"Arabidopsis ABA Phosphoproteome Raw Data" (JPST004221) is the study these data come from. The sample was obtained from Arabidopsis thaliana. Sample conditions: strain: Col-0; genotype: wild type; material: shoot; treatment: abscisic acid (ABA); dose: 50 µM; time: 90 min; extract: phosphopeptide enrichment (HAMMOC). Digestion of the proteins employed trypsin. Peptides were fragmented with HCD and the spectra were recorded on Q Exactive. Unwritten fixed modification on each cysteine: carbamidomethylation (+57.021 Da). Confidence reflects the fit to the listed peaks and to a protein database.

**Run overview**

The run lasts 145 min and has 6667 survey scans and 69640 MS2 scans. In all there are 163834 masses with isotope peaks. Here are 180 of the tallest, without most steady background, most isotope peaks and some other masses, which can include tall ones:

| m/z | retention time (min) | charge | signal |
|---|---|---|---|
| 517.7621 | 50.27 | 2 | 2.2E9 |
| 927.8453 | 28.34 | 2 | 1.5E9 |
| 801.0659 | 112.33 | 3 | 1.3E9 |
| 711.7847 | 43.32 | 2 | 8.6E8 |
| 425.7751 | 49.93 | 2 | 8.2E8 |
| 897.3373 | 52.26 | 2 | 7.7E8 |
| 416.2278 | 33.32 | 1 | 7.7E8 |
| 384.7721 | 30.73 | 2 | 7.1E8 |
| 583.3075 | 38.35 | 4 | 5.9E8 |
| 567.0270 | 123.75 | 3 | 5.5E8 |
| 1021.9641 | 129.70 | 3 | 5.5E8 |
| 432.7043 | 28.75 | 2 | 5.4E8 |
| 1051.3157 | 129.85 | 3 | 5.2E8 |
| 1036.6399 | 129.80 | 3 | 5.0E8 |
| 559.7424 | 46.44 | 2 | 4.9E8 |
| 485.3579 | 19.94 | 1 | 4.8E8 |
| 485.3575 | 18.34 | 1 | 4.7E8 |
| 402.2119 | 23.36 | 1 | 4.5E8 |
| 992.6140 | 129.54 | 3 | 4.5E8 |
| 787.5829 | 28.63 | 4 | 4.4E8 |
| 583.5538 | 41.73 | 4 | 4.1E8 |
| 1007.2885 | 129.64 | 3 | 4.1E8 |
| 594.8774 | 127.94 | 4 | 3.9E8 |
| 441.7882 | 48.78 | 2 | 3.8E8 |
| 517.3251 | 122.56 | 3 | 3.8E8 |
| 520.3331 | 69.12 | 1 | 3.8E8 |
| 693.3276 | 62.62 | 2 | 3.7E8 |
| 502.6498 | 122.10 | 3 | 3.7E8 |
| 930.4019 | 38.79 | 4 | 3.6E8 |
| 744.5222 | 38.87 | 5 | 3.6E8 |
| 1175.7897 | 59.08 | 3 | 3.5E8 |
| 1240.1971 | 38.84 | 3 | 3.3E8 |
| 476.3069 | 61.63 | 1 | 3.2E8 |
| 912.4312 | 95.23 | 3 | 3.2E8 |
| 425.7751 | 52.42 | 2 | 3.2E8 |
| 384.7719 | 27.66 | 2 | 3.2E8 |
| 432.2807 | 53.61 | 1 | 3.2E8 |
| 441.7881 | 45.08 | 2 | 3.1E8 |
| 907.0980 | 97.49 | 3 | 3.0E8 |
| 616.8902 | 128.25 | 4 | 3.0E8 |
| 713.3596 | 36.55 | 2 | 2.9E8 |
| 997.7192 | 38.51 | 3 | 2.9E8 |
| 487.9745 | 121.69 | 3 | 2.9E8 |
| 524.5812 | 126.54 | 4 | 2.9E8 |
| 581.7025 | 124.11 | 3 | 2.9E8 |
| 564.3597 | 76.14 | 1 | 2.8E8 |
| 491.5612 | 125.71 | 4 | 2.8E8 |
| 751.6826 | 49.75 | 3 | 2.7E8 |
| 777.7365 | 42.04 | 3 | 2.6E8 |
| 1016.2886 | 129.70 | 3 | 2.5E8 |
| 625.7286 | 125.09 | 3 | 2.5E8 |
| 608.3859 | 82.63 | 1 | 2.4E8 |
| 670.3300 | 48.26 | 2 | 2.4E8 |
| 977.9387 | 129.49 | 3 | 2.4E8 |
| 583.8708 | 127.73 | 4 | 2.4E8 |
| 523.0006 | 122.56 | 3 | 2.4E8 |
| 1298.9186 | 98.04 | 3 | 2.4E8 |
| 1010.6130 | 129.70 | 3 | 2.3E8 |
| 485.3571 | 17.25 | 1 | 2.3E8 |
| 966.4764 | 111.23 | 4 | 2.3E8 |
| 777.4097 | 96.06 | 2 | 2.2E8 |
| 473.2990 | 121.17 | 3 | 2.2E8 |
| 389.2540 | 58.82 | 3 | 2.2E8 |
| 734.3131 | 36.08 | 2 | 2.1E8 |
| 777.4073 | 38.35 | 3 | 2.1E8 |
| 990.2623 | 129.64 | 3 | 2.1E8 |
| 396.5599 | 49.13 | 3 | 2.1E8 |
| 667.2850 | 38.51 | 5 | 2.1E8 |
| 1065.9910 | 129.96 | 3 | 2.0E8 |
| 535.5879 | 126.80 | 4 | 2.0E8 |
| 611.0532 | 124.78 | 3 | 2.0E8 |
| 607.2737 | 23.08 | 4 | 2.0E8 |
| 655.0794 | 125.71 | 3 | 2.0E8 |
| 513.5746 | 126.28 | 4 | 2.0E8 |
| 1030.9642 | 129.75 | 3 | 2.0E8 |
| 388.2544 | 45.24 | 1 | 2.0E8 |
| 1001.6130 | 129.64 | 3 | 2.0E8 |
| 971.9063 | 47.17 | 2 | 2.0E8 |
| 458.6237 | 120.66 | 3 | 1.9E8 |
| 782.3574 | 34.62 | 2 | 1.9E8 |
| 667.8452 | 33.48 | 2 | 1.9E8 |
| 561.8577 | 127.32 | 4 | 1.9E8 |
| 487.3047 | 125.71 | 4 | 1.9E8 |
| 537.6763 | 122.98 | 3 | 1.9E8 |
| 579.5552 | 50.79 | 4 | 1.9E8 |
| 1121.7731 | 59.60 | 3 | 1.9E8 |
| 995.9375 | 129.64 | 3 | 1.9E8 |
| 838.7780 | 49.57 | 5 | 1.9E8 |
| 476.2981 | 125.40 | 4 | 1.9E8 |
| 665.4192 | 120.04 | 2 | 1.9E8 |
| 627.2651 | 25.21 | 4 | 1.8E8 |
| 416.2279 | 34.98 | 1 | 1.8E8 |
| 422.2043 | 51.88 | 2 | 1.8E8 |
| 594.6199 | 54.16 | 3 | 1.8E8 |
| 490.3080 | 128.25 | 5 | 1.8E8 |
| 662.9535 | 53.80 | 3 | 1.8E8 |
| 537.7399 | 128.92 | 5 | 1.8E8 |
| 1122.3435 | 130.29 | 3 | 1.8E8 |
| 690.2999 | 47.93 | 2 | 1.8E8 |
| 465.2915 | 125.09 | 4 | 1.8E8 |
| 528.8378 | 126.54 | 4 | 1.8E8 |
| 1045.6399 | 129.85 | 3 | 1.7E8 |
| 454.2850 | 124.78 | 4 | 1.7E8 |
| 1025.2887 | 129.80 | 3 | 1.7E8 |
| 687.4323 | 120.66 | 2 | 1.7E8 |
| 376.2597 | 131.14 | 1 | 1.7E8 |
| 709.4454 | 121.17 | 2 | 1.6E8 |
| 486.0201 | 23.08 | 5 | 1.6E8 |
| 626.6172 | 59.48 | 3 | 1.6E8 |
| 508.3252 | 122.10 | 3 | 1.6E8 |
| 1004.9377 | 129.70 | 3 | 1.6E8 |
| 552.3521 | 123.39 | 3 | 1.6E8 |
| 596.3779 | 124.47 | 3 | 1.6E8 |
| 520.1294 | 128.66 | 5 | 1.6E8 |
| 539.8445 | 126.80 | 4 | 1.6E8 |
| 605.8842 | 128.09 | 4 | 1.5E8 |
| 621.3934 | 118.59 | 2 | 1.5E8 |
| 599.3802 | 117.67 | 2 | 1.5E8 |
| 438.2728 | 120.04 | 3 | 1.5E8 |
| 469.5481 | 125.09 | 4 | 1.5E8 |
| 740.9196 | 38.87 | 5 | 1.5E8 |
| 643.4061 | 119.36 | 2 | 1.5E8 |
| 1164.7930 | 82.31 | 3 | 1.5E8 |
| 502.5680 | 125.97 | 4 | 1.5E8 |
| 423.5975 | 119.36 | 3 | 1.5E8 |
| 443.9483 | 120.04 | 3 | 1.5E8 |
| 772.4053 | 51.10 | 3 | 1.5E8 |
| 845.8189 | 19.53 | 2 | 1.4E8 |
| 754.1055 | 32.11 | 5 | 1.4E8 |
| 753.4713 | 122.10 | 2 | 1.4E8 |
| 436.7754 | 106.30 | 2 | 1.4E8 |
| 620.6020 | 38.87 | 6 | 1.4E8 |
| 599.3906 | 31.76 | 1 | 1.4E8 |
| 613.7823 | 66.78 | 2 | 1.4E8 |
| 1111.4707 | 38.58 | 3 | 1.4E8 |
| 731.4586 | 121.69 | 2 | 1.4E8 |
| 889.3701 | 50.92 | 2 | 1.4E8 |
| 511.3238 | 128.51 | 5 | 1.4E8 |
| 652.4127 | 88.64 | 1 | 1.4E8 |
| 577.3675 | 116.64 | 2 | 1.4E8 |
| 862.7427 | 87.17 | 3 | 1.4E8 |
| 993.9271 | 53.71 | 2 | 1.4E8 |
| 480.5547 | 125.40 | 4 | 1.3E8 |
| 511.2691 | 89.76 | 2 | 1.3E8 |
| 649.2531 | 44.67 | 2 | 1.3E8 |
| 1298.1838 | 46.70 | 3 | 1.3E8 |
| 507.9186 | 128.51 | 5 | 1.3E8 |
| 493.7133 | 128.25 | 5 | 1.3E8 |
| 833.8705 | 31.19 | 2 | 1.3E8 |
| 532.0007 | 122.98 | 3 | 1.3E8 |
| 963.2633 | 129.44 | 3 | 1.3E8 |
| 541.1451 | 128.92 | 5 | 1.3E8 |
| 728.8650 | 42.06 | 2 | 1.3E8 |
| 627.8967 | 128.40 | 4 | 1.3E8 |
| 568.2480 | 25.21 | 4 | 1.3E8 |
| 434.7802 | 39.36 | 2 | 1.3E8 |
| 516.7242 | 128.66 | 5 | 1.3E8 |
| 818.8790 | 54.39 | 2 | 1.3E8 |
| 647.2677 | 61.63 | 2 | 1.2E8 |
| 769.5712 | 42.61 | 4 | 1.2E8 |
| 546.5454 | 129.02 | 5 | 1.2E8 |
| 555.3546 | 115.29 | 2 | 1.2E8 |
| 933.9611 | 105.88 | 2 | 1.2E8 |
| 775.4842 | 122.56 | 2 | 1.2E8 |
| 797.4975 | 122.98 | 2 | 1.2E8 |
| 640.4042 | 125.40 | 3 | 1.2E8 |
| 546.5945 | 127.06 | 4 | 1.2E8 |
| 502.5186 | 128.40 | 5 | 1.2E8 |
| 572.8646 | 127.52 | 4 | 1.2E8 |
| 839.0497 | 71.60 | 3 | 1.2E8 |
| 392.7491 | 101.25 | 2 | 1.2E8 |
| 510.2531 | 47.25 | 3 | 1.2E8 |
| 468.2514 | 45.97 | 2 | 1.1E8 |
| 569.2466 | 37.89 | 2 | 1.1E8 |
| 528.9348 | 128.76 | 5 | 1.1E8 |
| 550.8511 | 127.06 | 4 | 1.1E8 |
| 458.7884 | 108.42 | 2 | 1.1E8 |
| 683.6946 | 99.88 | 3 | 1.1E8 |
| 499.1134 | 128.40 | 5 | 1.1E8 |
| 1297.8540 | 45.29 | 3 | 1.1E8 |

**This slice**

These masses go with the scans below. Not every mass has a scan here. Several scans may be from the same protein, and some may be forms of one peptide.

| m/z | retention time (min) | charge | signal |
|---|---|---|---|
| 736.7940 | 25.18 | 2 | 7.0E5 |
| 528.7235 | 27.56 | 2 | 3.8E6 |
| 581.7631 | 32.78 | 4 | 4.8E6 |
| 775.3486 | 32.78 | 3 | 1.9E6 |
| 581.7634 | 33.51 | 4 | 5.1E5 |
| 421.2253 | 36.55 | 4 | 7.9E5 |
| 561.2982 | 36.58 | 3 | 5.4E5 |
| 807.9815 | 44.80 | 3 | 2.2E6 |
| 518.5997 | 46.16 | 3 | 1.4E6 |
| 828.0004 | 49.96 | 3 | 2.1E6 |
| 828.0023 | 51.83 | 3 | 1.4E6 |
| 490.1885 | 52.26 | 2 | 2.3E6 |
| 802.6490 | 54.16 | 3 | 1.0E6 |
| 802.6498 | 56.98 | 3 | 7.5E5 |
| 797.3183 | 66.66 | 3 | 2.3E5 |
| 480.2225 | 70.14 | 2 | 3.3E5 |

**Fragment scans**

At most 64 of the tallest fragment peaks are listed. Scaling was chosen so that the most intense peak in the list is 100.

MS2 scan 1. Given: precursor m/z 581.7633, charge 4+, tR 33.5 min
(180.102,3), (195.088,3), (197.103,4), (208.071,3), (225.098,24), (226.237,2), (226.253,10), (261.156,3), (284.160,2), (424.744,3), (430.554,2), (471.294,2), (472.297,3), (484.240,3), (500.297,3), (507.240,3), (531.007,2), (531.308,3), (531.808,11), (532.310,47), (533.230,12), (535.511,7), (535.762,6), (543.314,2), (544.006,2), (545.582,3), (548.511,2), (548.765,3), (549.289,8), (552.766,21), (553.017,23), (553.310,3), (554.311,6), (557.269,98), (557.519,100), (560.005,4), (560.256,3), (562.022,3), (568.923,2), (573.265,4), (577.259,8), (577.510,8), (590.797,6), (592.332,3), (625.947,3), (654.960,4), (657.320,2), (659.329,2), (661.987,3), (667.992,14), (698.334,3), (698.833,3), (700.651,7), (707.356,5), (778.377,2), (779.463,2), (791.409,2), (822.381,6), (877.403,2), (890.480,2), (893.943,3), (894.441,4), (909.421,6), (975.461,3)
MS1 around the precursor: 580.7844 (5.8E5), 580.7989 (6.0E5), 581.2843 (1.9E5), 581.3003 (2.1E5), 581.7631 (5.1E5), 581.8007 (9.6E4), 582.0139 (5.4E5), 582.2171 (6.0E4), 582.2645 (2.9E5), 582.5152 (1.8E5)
Matches:
* SHSQTFS[Phospho]RPLGHSDDTSASVK (0.40)
* SHSQT[Phospho]FSRPLGHSDDTSASVK (0.30)
* SHS[Phospho]QTFSRPLGHSDDTSASVK (0.20)
Labelled peaks, assuming the first: 197.103 a2; 225.098 b2; 557.269 precursor-H3PO4⁴⁺; 557.519 precursor-H3PO4⁴⁺+i; 560.005 y20⁴⁺; 560.256 y20⁴⁺+i; 577.259 precursor-H2O⁴⁺; 577.510 precursor-NH3⁴⁺; 590.797 b11-H3PO4²⁺; 592.332 y6; 657.320 y13²⁺; 659.329 b12-H3PO4²⁺; 700.651 y19³⁺; 707.356 y7; 822.381 y8; 893.943 y17-H3PO4²⁺; 894.441 y17-H3PO4²⁺+i; 909.421 y9

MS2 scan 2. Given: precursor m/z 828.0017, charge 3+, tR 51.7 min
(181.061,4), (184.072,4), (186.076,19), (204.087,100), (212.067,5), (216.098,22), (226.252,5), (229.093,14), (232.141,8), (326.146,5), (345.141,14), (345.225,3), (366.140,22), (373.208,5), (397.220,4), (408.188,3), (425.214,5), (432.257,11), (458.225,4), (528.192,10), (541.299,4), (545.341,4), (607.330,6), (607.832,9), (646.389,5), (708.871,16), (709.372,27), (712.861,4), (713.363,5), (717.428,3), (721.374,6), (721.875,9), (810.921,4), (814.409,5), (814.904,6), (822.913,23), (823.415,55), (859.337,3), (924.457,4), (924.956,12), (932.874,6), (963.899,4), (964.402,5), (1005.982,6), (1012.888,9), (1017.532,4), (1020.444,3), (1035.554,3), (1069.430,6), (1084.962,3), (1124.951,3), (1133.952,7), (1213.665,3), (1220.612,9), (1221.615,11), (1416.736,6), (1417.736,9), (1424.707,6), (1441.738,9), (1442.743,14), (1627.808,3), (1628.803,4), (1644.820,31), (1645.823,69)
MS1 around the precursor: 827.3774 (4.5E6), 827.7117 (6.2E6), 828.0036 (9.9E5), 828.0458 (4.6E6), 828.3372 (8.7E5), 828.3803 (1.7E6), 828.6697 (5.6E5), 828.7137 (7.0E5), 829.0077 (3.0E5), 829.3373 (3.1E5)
Matches:
* SQELCFNSEESPNDHS[Phospho]PAPEK (0.65)
* SQELCFNSEES[Phospho]PNDHSPAPEK (0.20)
Labelled peaks, assuming the first: 216.098 b2; 345.141 b3; 373.208 y3; 458.225 b4; 541.299 y5; 859.337 y15²⁺; 932.874 y16²⁺; 963.899 y17-H3PO4²⁺; 964.402 y17-H3PO4²⁺+i; 1012.888 y17²⁺; 1020.444 y18-H3PO4²⁺; 1069.430 y18²⁺; 1084.962 y19-H3PO4²⁺; 1124.951 y19-H2O²⁺; 1133.952 y19²⁺

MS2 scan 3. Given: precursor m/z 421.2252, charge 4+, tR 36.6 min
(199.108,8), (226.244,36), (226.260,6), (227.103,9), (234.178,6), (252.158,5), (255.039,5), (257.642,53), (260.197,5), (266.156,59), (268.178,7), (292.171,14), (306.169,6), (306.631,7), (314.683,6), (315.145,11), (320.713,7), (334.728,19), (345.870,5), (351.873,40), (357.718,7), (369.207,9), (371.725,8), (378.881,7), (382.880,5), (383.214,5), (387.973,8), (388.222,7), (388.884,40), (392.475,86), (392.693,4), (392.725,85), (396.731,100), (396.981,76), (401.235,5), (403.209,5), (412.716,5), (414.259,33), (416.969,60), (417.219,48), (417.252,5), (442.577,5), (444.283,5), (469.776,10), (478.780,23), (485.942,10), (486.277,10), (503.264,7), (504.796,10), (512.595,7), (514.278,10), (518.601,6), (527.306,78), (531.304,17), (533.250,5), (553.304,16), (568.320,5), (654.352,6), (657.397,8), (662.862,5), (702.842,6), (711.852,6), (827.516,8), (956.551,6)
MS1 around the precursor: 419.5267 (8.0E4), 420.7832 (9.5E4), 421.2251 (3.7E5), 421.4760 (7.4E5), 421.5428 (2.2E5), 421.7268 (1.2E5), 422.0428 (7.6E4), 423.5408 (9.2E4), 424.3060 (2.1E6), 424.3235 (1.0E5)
Matches:
* KRYT[Phospho]PELNRPSLK (0.99)
Labelled peaks: 199.108 int(PE-CO); 227.103 int(PE); 260.197 y2; 266.156 b4-H3PO4²⁺; 268.178 b2-NH3; 306.631 b4-NH3²⁺; 314.683 b5-H3PO4²⁺; 315.145 b4²⁺; 351.873 y9³⁺; 357.718 y6²⁺; 396.731 precursor-H3PO4⁴⁺; 396.981 precursor-H3PO4⁴⁺+i; 414.259 y7²⁺; 416.969 precursor-NH3⁴⁺; 417.219 precursor-NH3⁴⁺+i; 444.283 y4; 469.776 y8-H2O²⁺; 478.780 y8²⁺; 512.595 b12³⁺; 518.601 y12³⁺; 527.306 y9²⁺; 531.304 b4-H3PO4; 533.250 b8-NH3²⁺; 662.862 b11-H3PO4²⁺; 702.842 b11-H2O²⁺; 711.852 b11²⁺; 827.516 y7; 956.551 y8

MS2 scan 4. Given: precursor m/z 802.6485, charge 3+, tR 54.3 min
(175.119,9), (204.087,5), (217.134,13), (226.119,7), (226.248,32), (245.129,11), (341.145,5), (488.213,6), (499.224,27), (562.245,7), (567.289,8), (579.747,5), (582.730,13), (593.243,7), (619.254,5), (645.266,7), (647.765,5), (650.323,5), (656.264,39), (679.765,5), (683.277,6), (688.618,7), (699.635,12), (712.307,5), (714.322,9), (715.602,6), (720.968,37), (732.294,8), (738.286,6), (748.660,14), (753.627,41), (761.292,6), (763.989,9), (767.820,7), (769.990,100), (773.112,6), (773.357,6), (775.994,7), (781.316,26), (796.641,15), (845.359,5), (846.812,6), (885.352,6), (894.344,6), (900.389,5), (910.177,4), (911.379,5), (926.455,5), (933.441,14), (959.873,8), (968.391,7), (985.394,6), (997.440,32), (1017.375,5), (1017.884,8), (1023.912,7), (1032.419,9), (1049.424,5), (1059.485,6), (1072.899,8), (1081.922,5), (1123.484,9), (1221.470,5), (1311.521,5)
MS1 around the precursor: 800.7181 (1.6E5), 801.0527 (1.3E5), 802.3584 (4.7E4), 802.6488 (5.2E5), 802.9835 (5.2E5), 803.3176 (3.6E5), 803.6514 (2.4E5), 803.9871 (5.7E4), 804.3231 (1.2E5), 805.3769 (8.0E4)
Matches:
* FPQDMHEYHGS[Phospho]PGEM[Oxidation]GTSFR (0.99)
Labelled peaks: 175.119 y1; 217.134 a2; 226.119 int(PQ); 245.129 b2; 341.145 int(PQD); 488.213 b4; 499.224 y9²⁺; 562.245 y11-H3PO4²⁺; 567.289 y5; 582.730 y10²⁺; 593.243 b9²⁺; 619.254 b5; 647.765 y12-CH4SO²⁺; 650.323 y6-CH4SO; 656.264 b11-H3PO4²⁺; 679.765 y12²⁺; 712.307 y13-H3PO4²⁺; 714.322 y6; 738.286 int(PQDMHE); 753.627 y19³⁺; 761.292 y13²⁺; 769.990 precursor-H3PO4³⁺; 781.316 precursor-CH4SO³⁺; 796.641 precursor-H2O³⁺; 845.359 y15-H3PO4²⁺; 846.812 b14²⁺; 885.352 b7; 894.344 y15²⁺; 900.389 y8; 933.441 y9-CH4SO; 959.873 y16²⁺; 968.391 y17-H3PO4²⁺; 997.440 y9; 1017.375 y17²⁺; 1017.884 y17²⁺+i; 1032.419 y18-H3PO4²⁺; 1072.899 y18-NH3²⁺; 1123.484 y11-H3PO4; 1221.470 y11; 1311.521 b11-H3PO4

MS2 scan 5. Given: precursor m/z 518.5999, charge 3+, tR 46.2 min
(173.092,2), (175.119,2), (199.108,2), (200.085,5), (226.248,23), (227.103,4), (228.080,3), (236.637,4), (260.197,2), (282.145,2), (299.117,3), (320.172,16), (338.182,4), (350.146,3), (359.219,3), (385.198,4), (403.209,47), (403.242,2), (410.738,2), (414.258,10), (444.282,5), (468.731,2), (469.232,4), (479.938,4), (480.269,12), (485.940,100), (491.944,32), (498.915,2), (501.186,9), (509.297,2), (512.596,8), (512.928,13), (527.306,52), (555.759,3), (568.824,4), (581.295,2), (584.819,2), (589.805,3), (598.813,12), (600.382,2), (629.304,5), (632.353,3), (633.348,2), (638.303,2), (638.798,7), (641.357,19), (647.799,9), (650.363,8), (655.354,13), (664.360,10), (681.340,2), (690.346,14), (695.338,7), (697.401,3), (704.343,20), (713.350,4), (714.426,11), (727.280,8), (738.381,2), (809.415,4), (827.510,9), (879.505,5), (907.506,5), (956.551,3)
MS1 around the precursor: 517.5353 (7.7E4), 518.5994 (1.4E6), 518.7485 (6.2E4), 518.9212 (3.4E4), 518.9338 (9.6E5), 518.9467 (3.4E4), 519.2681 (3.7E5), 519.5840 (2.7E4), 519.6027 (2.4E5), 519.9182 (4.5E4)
Relative to scan 3, the neutral mass is about 128.09 Da lighter. The peaks in common include scan 3's y2, y4, y7, y7²⁺, y8 and y9²⁺. Shifted by that mass, divided by the ion's charge: that scan's b11²⁺ to 647.799 (b10²⁺ here).
Matches:
* RYT[Phospho]PELNRPSLK (0.99)
Labelled peaks: 199.108 int(PE-CO); 227.103 int(PE); 260.197 y2; 320.172 b2; 403.209 b3-H3PO4; 414.258 y7²⁺; 444.282 y4; 485.940 precursor-H3PO4³⁺; 501.186 b3; 512.596 precursor-H2O³⁺; 512.928 precursor-NH3³⁺; 527.306 y9²⁺; 555.759 b8²⁺; 568.824 y10-H3PO4²⁺; 598.813 b10-H3PO4²⁺; 600.382 y5; 629.304 b5-H3PO4; 638.798 b10-H2O²⁺; 647.799 b10²⁺; 655.354 b11-H3PO4²⁺; 695.338 b11-H2O²⁺; 697.401 y6-NH3; 704.343 b11²⁺; 714.426 y6; 727.280 b5; 827.510 y7; 956.551 y8

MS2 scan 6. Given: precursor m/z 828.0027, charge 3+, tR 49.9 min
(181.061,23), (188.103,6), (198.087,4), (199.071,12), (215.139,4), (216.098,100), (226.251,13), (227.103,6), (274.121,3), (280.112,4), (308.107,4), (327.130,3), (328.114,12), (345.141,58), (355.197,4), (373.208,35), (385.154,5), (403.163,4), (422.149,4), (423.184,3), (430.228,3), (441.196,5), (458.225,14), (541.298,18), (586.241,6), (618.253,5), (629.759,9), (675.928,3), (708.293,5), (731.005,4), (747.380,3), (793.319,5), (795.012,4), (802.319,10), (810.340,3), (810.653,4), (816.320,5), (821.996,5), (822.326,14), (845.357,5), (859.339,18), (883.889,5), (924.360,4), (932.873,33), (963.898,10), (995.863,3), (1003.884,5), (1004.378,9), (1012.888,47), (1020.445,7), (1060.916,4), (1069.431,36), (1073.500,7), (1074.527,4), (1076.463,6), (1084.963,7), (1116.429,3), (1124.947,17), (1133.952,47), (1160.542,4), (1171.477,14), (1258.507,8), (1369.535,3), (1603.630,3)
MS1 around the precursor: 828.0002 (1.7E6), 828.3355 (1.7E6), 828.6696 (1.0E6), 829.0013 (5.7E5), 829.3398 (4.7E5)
Matches:
* SQELCFNSEESPNDHS[Phospho]PAPEK (0.99)
Labelled peaks: 188.103 a2; 198.087 b2-H2O; 199.071 b2-NH3; 216.098 b2; 227.103 int(PE); 274.121 int(LC); 280.112 int(CF-CO); 308.107 int(CF); 327.130 b3-H2O; 328.114 b3-NH3; 345.141 b3; 355.197 y3-H2O; 373.208 y3; 385.154 int(ELC-H2O); 403.163 int(ELC); 422.149 int(CFN); 423.184 y7²⁺; 430.228 a4; 441.196 b4-NH3; 458.225 b4; 541.298 y5; 586.241 y10²⁺; 618.253 b5; 629.759 y11²⁺; 708.293 y6; 747.380 y7-H3PO4; 793.319 y14-H2O²⁺; 802.319 y14²⁺; 821.996 precursor-H2O³⁺; 822.326 precursor-NH3³⁺; 845.357 y7; 859.339 y15²⁺; 883.889 y16-H3PO4²⁺; 924.360 y16-NH3²⁺; 932.873 y16²⁺; 963.898 y17-H3PO4²⁺; 1003.884 y17-H2O²⁺; 1004.378 y17-NH3²⁺; 1012.888 y17²⁺; 1020.445 y18-H3PO4²⁺; 1060.916 y18-NH3²⁺; 1069.431 y18²⁺; 1073.500 y10-H3PO4; 1084.963 y19-H3PO4²⁺; 1124.947 y19-H2O²⁺; 1133.952 y19²⁺; 1160.542 y11-H3PO4; 1171.477 y10; 1258.507 y11; 1369.535 y12-H2O; 1603.630 y14

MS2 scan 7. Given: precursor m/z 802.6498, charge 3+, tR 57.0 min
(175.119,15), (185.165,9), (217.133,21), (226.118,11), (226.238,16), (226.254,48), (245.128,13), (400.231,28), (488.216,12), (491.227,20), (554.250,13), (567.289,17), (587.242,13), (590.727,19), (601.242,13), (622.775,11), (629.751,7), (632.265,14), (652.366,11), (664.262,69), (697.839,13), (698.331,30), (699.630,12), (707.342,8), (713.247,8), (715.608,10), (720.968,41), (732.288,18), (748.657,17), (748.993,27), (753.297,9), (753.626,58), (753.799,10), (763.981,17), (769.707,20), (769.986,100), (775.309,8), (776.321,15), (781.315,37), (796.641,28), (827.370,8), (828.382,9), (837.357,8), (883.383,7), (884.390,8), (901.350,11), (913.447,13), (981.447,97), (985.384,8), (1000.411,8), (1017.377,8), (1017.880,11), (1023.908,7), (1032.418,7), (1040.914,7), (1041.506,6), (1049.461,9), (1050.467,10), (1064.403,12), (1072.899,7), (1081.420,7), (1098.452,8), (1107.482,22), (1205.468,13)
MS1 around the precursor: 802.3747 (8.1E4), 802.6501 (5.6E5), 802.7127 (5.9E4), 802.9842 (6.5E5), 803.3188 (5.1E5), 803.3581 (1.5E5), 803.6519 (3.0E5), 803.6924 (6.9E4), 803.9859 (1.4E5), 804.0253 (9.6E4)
Same precursor as scan 4, but 3 min later. A modification may sit on another residue here, which would move the fragments between the two sites. The peaks in common include scan 4's b2, b4, y1, y5, y17²⁺ and y19³⁺.
Matches:
* FPQDM[Oxidation]HEYHGS[Phospho]PGEMGTSFR (0.99)
Labelled peaks: 175.119 y1; 217.133 a2; 226.118 int(PQ); 245.128 b2; 488.216 b4; 491.227 y9²⁺; 554.250 y11-H3PO4²⁺; 567.289 y5; 601.242 b9²⁺; 622.775 y12-H3PO4²⁺; 629.751 b10²⁺; 664.262 b11-H3PO4²⁺; 698.331 y6; 713.247 b11²⁺; 753.297 y13²⁺; 753.626 y19³⁺; 753.799 y13²⁺+i; 769.986 precursor-H3PO4³⁺; 781.315 precursor-CH4SO³⁺; 796.641 precursor-H2O³⁺; 827.370 y7; 837.357 y15-H3PO4²⁺; 884.390 y8; 901.350 b7; 981.447 y9; 985.384 y17-CH4SO²⁺; 1000.411 b8-CH4SO; 1017.377 y17²⁺; 1017.880 y17²⁺+i; 1032.418 y18-H3PO4²⁺; 1050.467 y10-H3PO4; 1064.403 b8; 1072.899 y18-NH3²⁺; 1081.420 y18²⁺; 1107.482 y11-H3PO4; 1205.468 y11

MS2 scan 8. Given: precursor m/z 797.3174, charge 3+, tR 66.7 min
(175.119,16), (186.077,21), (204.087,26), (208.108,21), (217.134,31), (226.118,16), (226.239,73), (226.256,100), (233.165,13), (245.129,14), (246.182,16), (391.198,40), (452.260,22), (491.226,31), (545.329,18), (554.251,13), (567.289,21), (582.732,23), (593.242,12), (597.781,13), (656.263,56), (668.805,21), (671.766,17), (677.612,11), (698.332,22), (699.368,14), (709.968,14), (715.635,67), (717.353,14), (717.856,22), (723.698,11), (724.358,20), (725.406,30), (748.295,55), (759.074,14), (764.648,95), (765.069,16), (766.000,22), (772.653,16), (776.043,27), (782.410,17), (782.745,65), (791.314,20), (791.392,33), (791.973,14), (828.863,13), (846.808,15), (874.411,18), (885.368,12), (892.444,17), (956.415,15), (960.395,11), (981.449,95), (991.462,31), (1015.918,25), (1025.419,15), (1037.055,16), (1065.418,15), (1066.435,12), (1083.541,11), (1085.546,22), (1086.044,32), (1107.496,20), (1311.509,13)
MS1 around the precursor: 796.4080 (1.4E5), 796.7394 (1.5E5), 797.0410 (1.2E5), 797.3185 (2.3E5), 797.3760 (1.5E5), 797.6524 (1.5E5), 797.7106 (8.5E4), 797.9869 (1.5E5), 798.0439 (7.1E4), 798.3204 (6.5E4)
Relative to scan 4, this peptide measures about 15.99 Da lighter. The peaks in common include that scan's b2, b9²⁺, b14²⁺, y1 and y5. Shifted by that mass, divided by the ion's charge: scan 4's y6 to 698.332, y9 to 981.449, y9²⁺ to 491.226, y12²⁺ to 671.766, y19³⁺ to 748.295.
Matches:
* FPQDMHEYHGS[Phospho]PGEMGTSFR (0.90)
Labelled peaks: 175.119 y1; 217.134 a2; 245.129 b2; 491.226 y9²⁺; 554.251 y11-H3PO4²⁺; 567.289 y5; 593.242 b9²⁺; 656.263 b11-H3PO4²⁺; 671.766 y12²⁺; 698.332 y6; 748.295 y19³⁺; 791.314 precursor-H2O³⁺; 846.808 b14²⁺; 960.395 y17-H3PO4²⁺; 981.449 y9; 1107.496 y11-H3PO4

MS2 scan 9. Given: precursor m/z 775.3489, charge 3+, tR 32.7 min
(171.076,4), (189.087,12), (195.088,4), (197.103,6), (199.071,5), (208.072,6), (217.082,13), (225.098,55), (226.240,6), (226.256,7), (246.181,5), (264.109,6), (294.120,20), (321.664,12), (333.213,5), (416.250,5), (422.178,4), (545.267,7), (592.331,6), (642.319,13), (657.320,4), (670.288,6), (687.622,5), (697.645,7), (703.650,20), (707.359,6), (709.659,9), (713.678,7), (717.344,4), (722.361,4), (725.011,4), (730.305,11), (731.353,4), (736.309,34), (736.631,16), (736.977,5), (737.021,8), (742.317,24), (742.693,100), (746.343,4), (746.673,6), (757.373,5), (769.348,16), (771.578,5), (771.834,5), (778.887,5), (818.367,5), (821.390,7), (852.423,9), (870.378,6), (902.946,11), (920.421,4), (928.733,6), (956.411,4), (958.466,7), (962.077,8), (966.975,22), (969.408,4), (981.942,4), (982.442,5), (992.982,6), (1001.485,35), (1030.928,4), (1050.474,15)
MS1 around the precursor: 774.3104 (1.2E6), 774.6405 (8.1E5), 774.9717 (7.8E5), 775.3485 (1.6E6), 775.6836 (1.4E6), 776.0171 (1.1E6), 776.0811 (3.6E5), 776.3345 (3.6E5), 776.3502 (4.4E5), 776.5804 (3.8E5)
Matches:
* SHS[Phospho]QTFSRPLGHSDDTSASVK (0.99)
Labelled peaks: 171.076 int(TS-H2O); 189.087 int(TS); 195.088 int(GH); 197.103 a2; 199.071 int(DT-H2O); 217.082 int(DT); 225.098 b2; 246.181 y2; 294.120 b3-H3PO4; 333.213 y3; 422.178 b4-H3PO4; 592.331 y6; 657.320 y13²⁺; 707.359 y7; 742.693 precursor-H3PO4³⁺; 746.343 y20³⁺; 746.673 y20³⁺+i; 769.348 precursor-H2O³⁺; 778.887 y15²⁺; 852.423 y16²⁺; 902.946 y17²⁺; 958.466 y18-NH3²⁺; 966.975 y18²⁺; 1001.485 y19-H3PO4²⁺; 1030.928 b19-H2O²⁺; 1050.474 y19²⁺

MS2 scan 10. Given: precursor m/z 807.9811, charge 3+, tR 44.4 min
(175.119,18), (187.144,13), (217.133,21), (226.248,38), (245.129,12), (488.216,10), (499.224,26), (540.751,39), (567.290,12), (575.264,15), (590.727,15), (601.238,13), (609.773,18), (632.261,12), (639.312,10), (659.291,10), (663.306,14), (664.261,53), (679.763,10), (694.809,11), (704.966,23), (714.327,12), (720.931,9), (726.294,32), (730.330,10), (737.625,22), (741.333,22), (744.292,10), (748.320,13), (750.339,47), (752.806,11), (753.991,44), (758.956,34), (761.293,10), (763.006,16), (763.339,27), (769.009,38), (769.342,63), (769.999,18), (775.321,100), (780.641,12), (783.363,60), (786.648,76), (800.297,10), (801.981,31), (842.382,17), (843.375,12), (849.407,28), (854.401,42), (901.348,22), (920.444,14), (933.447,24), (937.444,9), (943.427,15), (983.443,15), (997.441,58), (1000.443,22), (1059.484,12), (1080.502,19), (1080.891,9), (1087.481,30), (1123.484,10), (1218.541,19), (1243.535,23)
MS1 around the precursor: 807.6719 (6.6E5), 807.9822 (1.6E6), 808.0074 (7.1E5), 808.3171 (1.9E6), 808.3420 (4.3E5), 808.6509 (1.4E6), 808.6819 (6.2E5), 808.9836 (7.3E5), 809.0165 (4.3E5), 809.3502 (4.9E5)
Against scan 7, this peptide measures about 15.99 Da heavier. Recurring here: scan 7's b2, b4, b7, b9²⁺, y1 and y5. Shifted by that mass, divided by the ion's charge: that scan's y6 to 714.327, y7 to 843.375, y9 to 997.441, y9²⁺ to 499.224, y13²⁺ to 761.293.
Matches:
* FPQDM[Oxidation]HEYHGS[Phospho]PGEM[Oxidation]GTSFR (0.99)
Labelled peaks: 175.119 y1; 217.133 a2; 245.129 b2; 488.216 b4; 499.224 y9²⁺; 567.290 y5; 601.238 b9²⁺; 664.261 b11-H3PO4²⁺; 679.763 y12²⁺; 714.327 y6; 758.956 y19³⁺; 761.293 y13²⁺; 775.321 precursor-H3PO4³⁺; 786.648 precursor-CH4SO³⁺; 801.981 precursor-H2O³⁺; 843.375 y7; 901.348 b7; 933.447 y9-CH4SO; 997.441 y9; 1080.891 y18-NH3²⁺; 1123.484 y11-H3PO4

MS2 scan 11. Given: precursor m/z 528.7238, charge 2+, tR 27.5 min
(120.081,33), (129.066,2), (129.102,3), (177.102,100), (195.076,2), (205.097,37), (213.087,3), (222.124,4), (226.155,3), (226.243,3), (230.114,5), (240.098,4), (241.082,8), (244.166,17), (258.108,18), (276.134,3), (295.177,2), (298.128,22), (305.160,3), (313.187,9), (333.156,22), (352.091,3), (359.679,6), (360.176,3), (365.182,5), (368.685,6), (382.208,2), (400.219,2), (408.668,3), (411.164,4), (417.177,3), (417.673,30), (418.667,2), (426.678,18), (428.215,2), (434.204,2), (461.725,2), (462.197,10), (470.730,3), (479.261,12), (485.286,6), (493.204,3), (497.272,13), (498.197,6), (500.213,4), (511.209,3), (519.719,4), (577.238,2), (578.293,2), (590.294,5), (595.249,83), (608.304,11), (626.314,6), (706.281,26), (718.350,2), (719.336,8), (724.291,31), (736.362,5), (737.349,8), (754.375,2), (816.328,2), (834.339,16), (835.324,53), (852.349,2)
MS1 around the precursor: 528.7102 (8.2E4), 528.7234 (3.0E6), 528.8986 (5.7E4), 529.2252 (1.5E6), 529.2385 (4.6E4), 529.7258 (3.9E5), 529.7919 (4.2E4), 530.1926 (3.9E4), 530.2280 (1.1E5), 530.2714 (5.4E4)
Matches:
* GFQEPSS[Phospho]PK (0.99)
Labelled peaks: 120.081 imm. F; 129.102 y1-H2O; 177.102 a2; 205.097 b2; 226.155 y2-H2O; 230.114 int(QE-CO); 240.098 int(QE-H2O); 244.166 y2; 258.108 int(QE); 276.134 int(FQ); 298.128 y5²⁺; 305.160 a3; 313.187 y3-H3PO4; 333.156 b3; 352.091 int(PSS[Phospho]); 400.219 y4-H3PO4; 411.164 y3; 417.673 y7-H2O²⁺; 426.678 y7²⁺; 434.204 a4; 462.197 b4; 497.272 y5-H3PO4; 498.197 y4; 500.213 y8²⁺; 519.719 precursor-H2O²⁺; 577.238 y5-H2O; 595.249 y5; 626.314 y6-H3PO4; 706.281 y6-H2O; 724.291 y6; 754.375 y7-H3PO4; 834.339 y7-H2O; 835.324 y7-NH3; 852.349 y7

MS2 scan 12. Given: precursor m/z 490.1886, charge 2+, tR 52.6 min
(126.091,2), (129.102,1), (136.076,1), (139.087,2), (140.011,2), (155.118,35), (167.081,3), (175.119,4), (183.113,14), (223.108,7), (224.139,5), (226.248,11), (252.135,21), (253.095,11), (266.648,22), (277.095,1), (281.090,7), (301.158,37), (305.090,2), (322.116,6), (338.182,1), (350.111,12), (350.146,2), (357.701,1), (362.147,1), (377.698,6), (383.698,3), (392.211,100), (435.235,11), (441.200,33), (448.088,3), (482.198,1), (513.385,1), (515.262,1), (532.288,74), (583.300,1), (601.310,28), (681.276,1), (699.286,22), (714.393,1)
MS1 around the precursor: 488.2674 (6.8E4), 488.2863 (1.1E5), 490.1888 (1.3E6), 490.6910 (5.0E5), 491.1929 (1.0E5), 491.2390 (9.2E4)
Matches:
* S[Phospho]LS[Phospho]PPYR (0.99)
Labelled peaks: 136.076 imm. Y; 140.011 a1; 175.119 y1; 183.113 b2-H3PO4; 253.095 a2; 266.648 y4²⁺; 281.090 b2; 301.158 y5-H3PO4²⁺; 338.182 y2; 350.111 b3-H3PO4; 350.146 y5²⁺; 357.701 y6-H3PO4²⁺; 435.235 y3; 441.200 precursor-H3PO4²⁺; 448.088 b3; 515.262 y4-NH3; 532.288 y4; 601.310 y5-H3PO4; 681.276 y5-H2O; 699.286 y5; 714.393 y6-H3PO4

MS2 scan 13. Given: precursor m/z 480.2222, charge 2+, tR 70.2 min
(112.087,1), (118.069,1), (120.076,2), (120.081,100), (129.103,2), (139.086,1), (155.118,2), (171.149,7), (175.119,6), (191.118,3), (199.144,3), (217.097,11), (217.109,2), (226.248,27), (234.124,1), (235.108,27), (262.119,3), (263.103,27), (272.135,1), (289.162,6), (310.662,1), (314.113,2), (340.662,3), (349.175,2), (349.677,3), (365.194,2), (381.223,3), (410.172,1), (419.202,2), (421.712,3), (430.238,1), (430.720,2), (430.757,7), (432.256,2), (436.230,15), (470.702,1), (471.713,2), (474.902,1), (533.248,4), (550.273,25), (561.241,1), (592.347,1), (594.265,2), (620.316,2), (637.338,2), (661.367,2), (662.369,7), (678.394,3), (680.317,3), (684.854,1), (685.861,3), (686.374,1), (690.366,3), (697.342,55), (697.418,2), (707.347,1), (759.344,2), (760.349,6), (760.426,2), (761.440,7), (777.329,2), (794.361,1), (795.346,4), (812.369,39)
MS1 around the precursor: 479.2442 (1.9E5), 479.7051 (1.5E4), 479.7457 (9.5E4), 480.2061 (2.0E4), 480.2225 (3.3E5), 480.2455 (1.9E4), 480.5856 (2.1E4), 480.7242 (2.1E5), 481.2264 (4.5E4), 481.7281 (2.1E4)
Matches:
* FDFNFNR (0.99)
Labelled peaks: 112.087 imm. R-NH3; 120.081 imm. F; 175.119 y1; 234.124 int(FN-CO); 235.108 a2; 262.119 int(FN); 263.103 b2; 272.135 y2-NH3; 289.162 y2; 340.662 y5-NH3²⁺; 349.175 y5²⁺; 410.172 b3; 419.202 y3-NH3; 436.230 y3; 471.713 precursor-NH3²⁺; 533.248 y4-NH3; 550.273 y4; 680.317 y5-NH3; 697.342 y5; 794.361 y6-H2O; 795.346 y6-NH3; 812.369 y6

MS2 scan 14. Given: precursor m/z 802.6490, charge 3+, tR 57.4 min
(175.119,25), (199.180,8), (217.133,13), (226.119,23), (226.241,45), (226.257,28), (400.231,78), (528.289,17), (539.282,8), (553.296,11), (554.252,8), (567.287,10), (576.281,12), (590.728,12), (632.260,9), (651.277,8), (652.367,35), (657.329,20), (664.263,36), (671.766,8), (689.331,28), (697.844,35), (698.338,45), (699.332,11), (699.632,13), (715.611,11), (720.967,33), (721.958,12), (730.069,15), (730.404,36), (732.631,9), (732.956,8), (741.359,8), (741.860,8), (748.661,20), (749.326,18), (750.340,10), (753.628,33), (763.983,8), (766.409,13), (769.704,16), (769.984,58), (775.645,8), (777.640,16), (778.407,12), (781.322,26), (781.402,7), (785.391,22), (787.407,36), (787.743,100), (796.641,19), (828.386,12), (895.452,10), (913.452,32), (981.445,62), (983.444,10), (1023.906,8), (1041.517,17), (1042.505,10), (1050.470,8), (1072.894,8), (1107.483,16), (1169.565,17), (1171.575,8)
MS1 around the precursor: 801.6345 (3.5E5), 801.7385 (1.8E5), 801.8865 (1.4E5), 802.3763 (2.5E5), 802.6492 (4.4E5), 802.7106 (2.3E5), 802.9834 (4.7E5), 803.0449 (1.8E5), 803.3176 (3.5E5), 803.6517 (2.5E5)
Same precursor as scan 4, but 3 min later. A modification may sit on another residue here, which would move the fragments between the two sites. The peaks in common include scan 4's y1, y5 and y19³⁺.
Matches:
* FPQDM[Oxidation]HEYHGS[Phospho]PGEMGTSFR (0.90)
Labelled peaks: 175.119 y1; 217.133 a2; 554.252 y11-H3PO4²⁺; 567.287 y5; 664.263 b11-H3PO4²⁺; 671.766 y12²⁺; 753.628 y19³⁺; 769.984 precursor-H3PO4³⁺; 796.641 precursor-H2O³⁺; 981.445 y9; 1050.470 y10-H3PO4; 1072.894 y18-NH3²⁺; 1107.483 y11-H3PO4

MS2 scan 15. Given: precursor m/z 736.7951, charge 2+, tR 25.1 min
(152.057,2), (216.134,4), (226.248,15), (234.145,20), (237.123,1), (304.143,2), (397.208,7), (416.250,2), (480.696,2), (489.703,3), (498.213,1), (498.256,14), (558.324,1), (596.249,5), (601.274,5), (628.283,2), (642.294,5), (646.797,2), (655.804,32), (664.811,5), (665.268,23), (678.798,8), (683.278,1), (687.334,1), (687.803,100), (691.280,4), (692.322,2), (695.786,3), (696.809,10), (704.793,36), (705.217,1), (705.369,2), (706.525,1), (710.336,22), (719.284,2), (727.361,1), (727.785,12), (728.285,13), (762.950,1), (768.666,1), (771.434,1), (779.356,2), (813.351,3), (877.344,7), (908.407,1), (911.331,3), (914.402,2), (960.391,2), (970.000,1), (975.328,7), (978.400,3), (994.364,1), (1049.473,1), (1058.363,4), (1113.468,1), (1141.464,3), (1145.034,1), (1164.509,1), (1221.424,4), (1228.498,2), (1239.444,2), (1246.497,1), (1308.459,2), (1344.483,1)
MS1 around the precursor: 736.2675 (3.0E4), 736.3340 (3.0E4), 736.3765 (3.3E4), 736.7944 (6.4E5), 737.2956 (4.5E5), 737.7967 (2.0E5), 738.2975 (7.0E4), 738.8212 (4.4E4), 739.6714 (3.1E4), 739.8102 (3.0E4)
Matches:
* M[Oxidation]RYES[Phospho]PDTYSK (0.99)
Labelled peaks: 216.134 y2-H2O; 234.145 y2; 304.143 b2; 397.208 y3; 489.703 b8-H3PO4²⁺; 498.256 y4; 596.249 b4; 665.268 b5-H3PO4; 687.803 precursor-H3PO4²⁺; 692.322 y6-H2O; 704.793 precursor-CH4SO²⁺; 710.336 y6; 727.785 precursor-H2O²⁺; 728.285 precursor-NH3²⁺; 779.356 y7-H3PO4; 908.407 y8-H3PO4; 911.331 b7-CH4SO; 975.328 b7; 978.400 b8-H3PO4; 1058.363 b8-H2O; 1141.464 b9-H3PO4; 1221.424 b9-H2O; 1228.498 b10-H3PO4; 1239.444 b9; 1308.459 b10-H2O

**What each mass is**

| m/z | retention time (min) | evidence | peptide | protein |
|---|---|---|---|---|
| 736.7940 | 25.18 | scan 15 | M[Oxidation]RYES[Phospho]PDTYSK | ATSPEN2 |
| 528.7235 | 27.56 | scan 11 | GFQEPSS[Phospho]PK | ABCB6 |
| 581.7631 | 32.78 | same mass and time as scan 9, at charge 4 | SHS[Phospho]QTFSRPLGHSDDTSASVK | ABCB6 |
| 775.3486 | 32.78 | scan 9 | SHS[Phospho]QTFSRPLGHSDDTSASVK | ABCB6 |
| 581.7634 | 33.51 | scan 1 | SHSQTFS[Phospho]RPLGHSDDTSASVK (site uncertain) | ABCB6 |
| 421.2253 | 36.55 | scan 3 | KRYT[Phospho]PELNRPSLK | ATSPEN2 |
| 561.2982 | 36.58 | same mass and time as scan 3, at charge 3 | KRYT[Phospho]PELNRPSLK | ATSPEN2 |
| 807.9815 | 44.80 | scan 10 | FPQDM[Oxidation]HEYHGS[Phospho]PGEM[Oxidation]GTSFR | ATSPEN2 |
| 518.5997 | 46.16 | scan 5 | RYT[Phospho]PELNRPSLK | ATSPEN2 |
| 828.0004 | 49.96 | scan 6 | SQELCFNSEESPNDHS[Phospho]PAPEK | ABCB6 |
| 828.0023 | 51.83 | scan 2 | SQELCFNSEESPNDHS[Phospho]PAPEK (site uncertain) | ABCB6 |
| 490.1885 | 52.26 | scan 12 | S[Phospho]LS[Phospho]PPYR | ATSPEN2 |
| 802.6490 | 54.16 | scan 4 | FPQDMHEYHGS[Phospho]PGEM[Oxidation]GTSFR | ATSPEN2 |
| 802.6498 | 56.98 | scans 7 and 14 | FPQDM[Oxidation]HEYHGS[Phospho]PGEMGTSFR | ATSPEN2 |
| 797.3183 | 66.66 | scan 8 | FPQDMHEYHGS[Phospho]PGEMGTSFR | ATSPEN2 |
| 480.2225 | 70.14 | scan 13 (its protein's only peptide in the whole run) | FDFNFNR | EMB86 (rests on one peptide) |

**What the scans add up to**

- Scans 1, 2, 6, 9 and 11: 3 peptides of ABC transporter B family member 6 (ABCB6, Q8LPT1). These scans cover residues 679-687, 703-723 and 788-808 of its 1407 residues.
- Scans 3, 4, 5, 7, 8, 10, 12, 14 and 15: 5 peptides of RNA recognition motif (RRM)-containing protein (ATSPEN2, F4JRD9). These scans cover residues 129-139, 239-245, 313-332 and 455-467 of its 823 residues.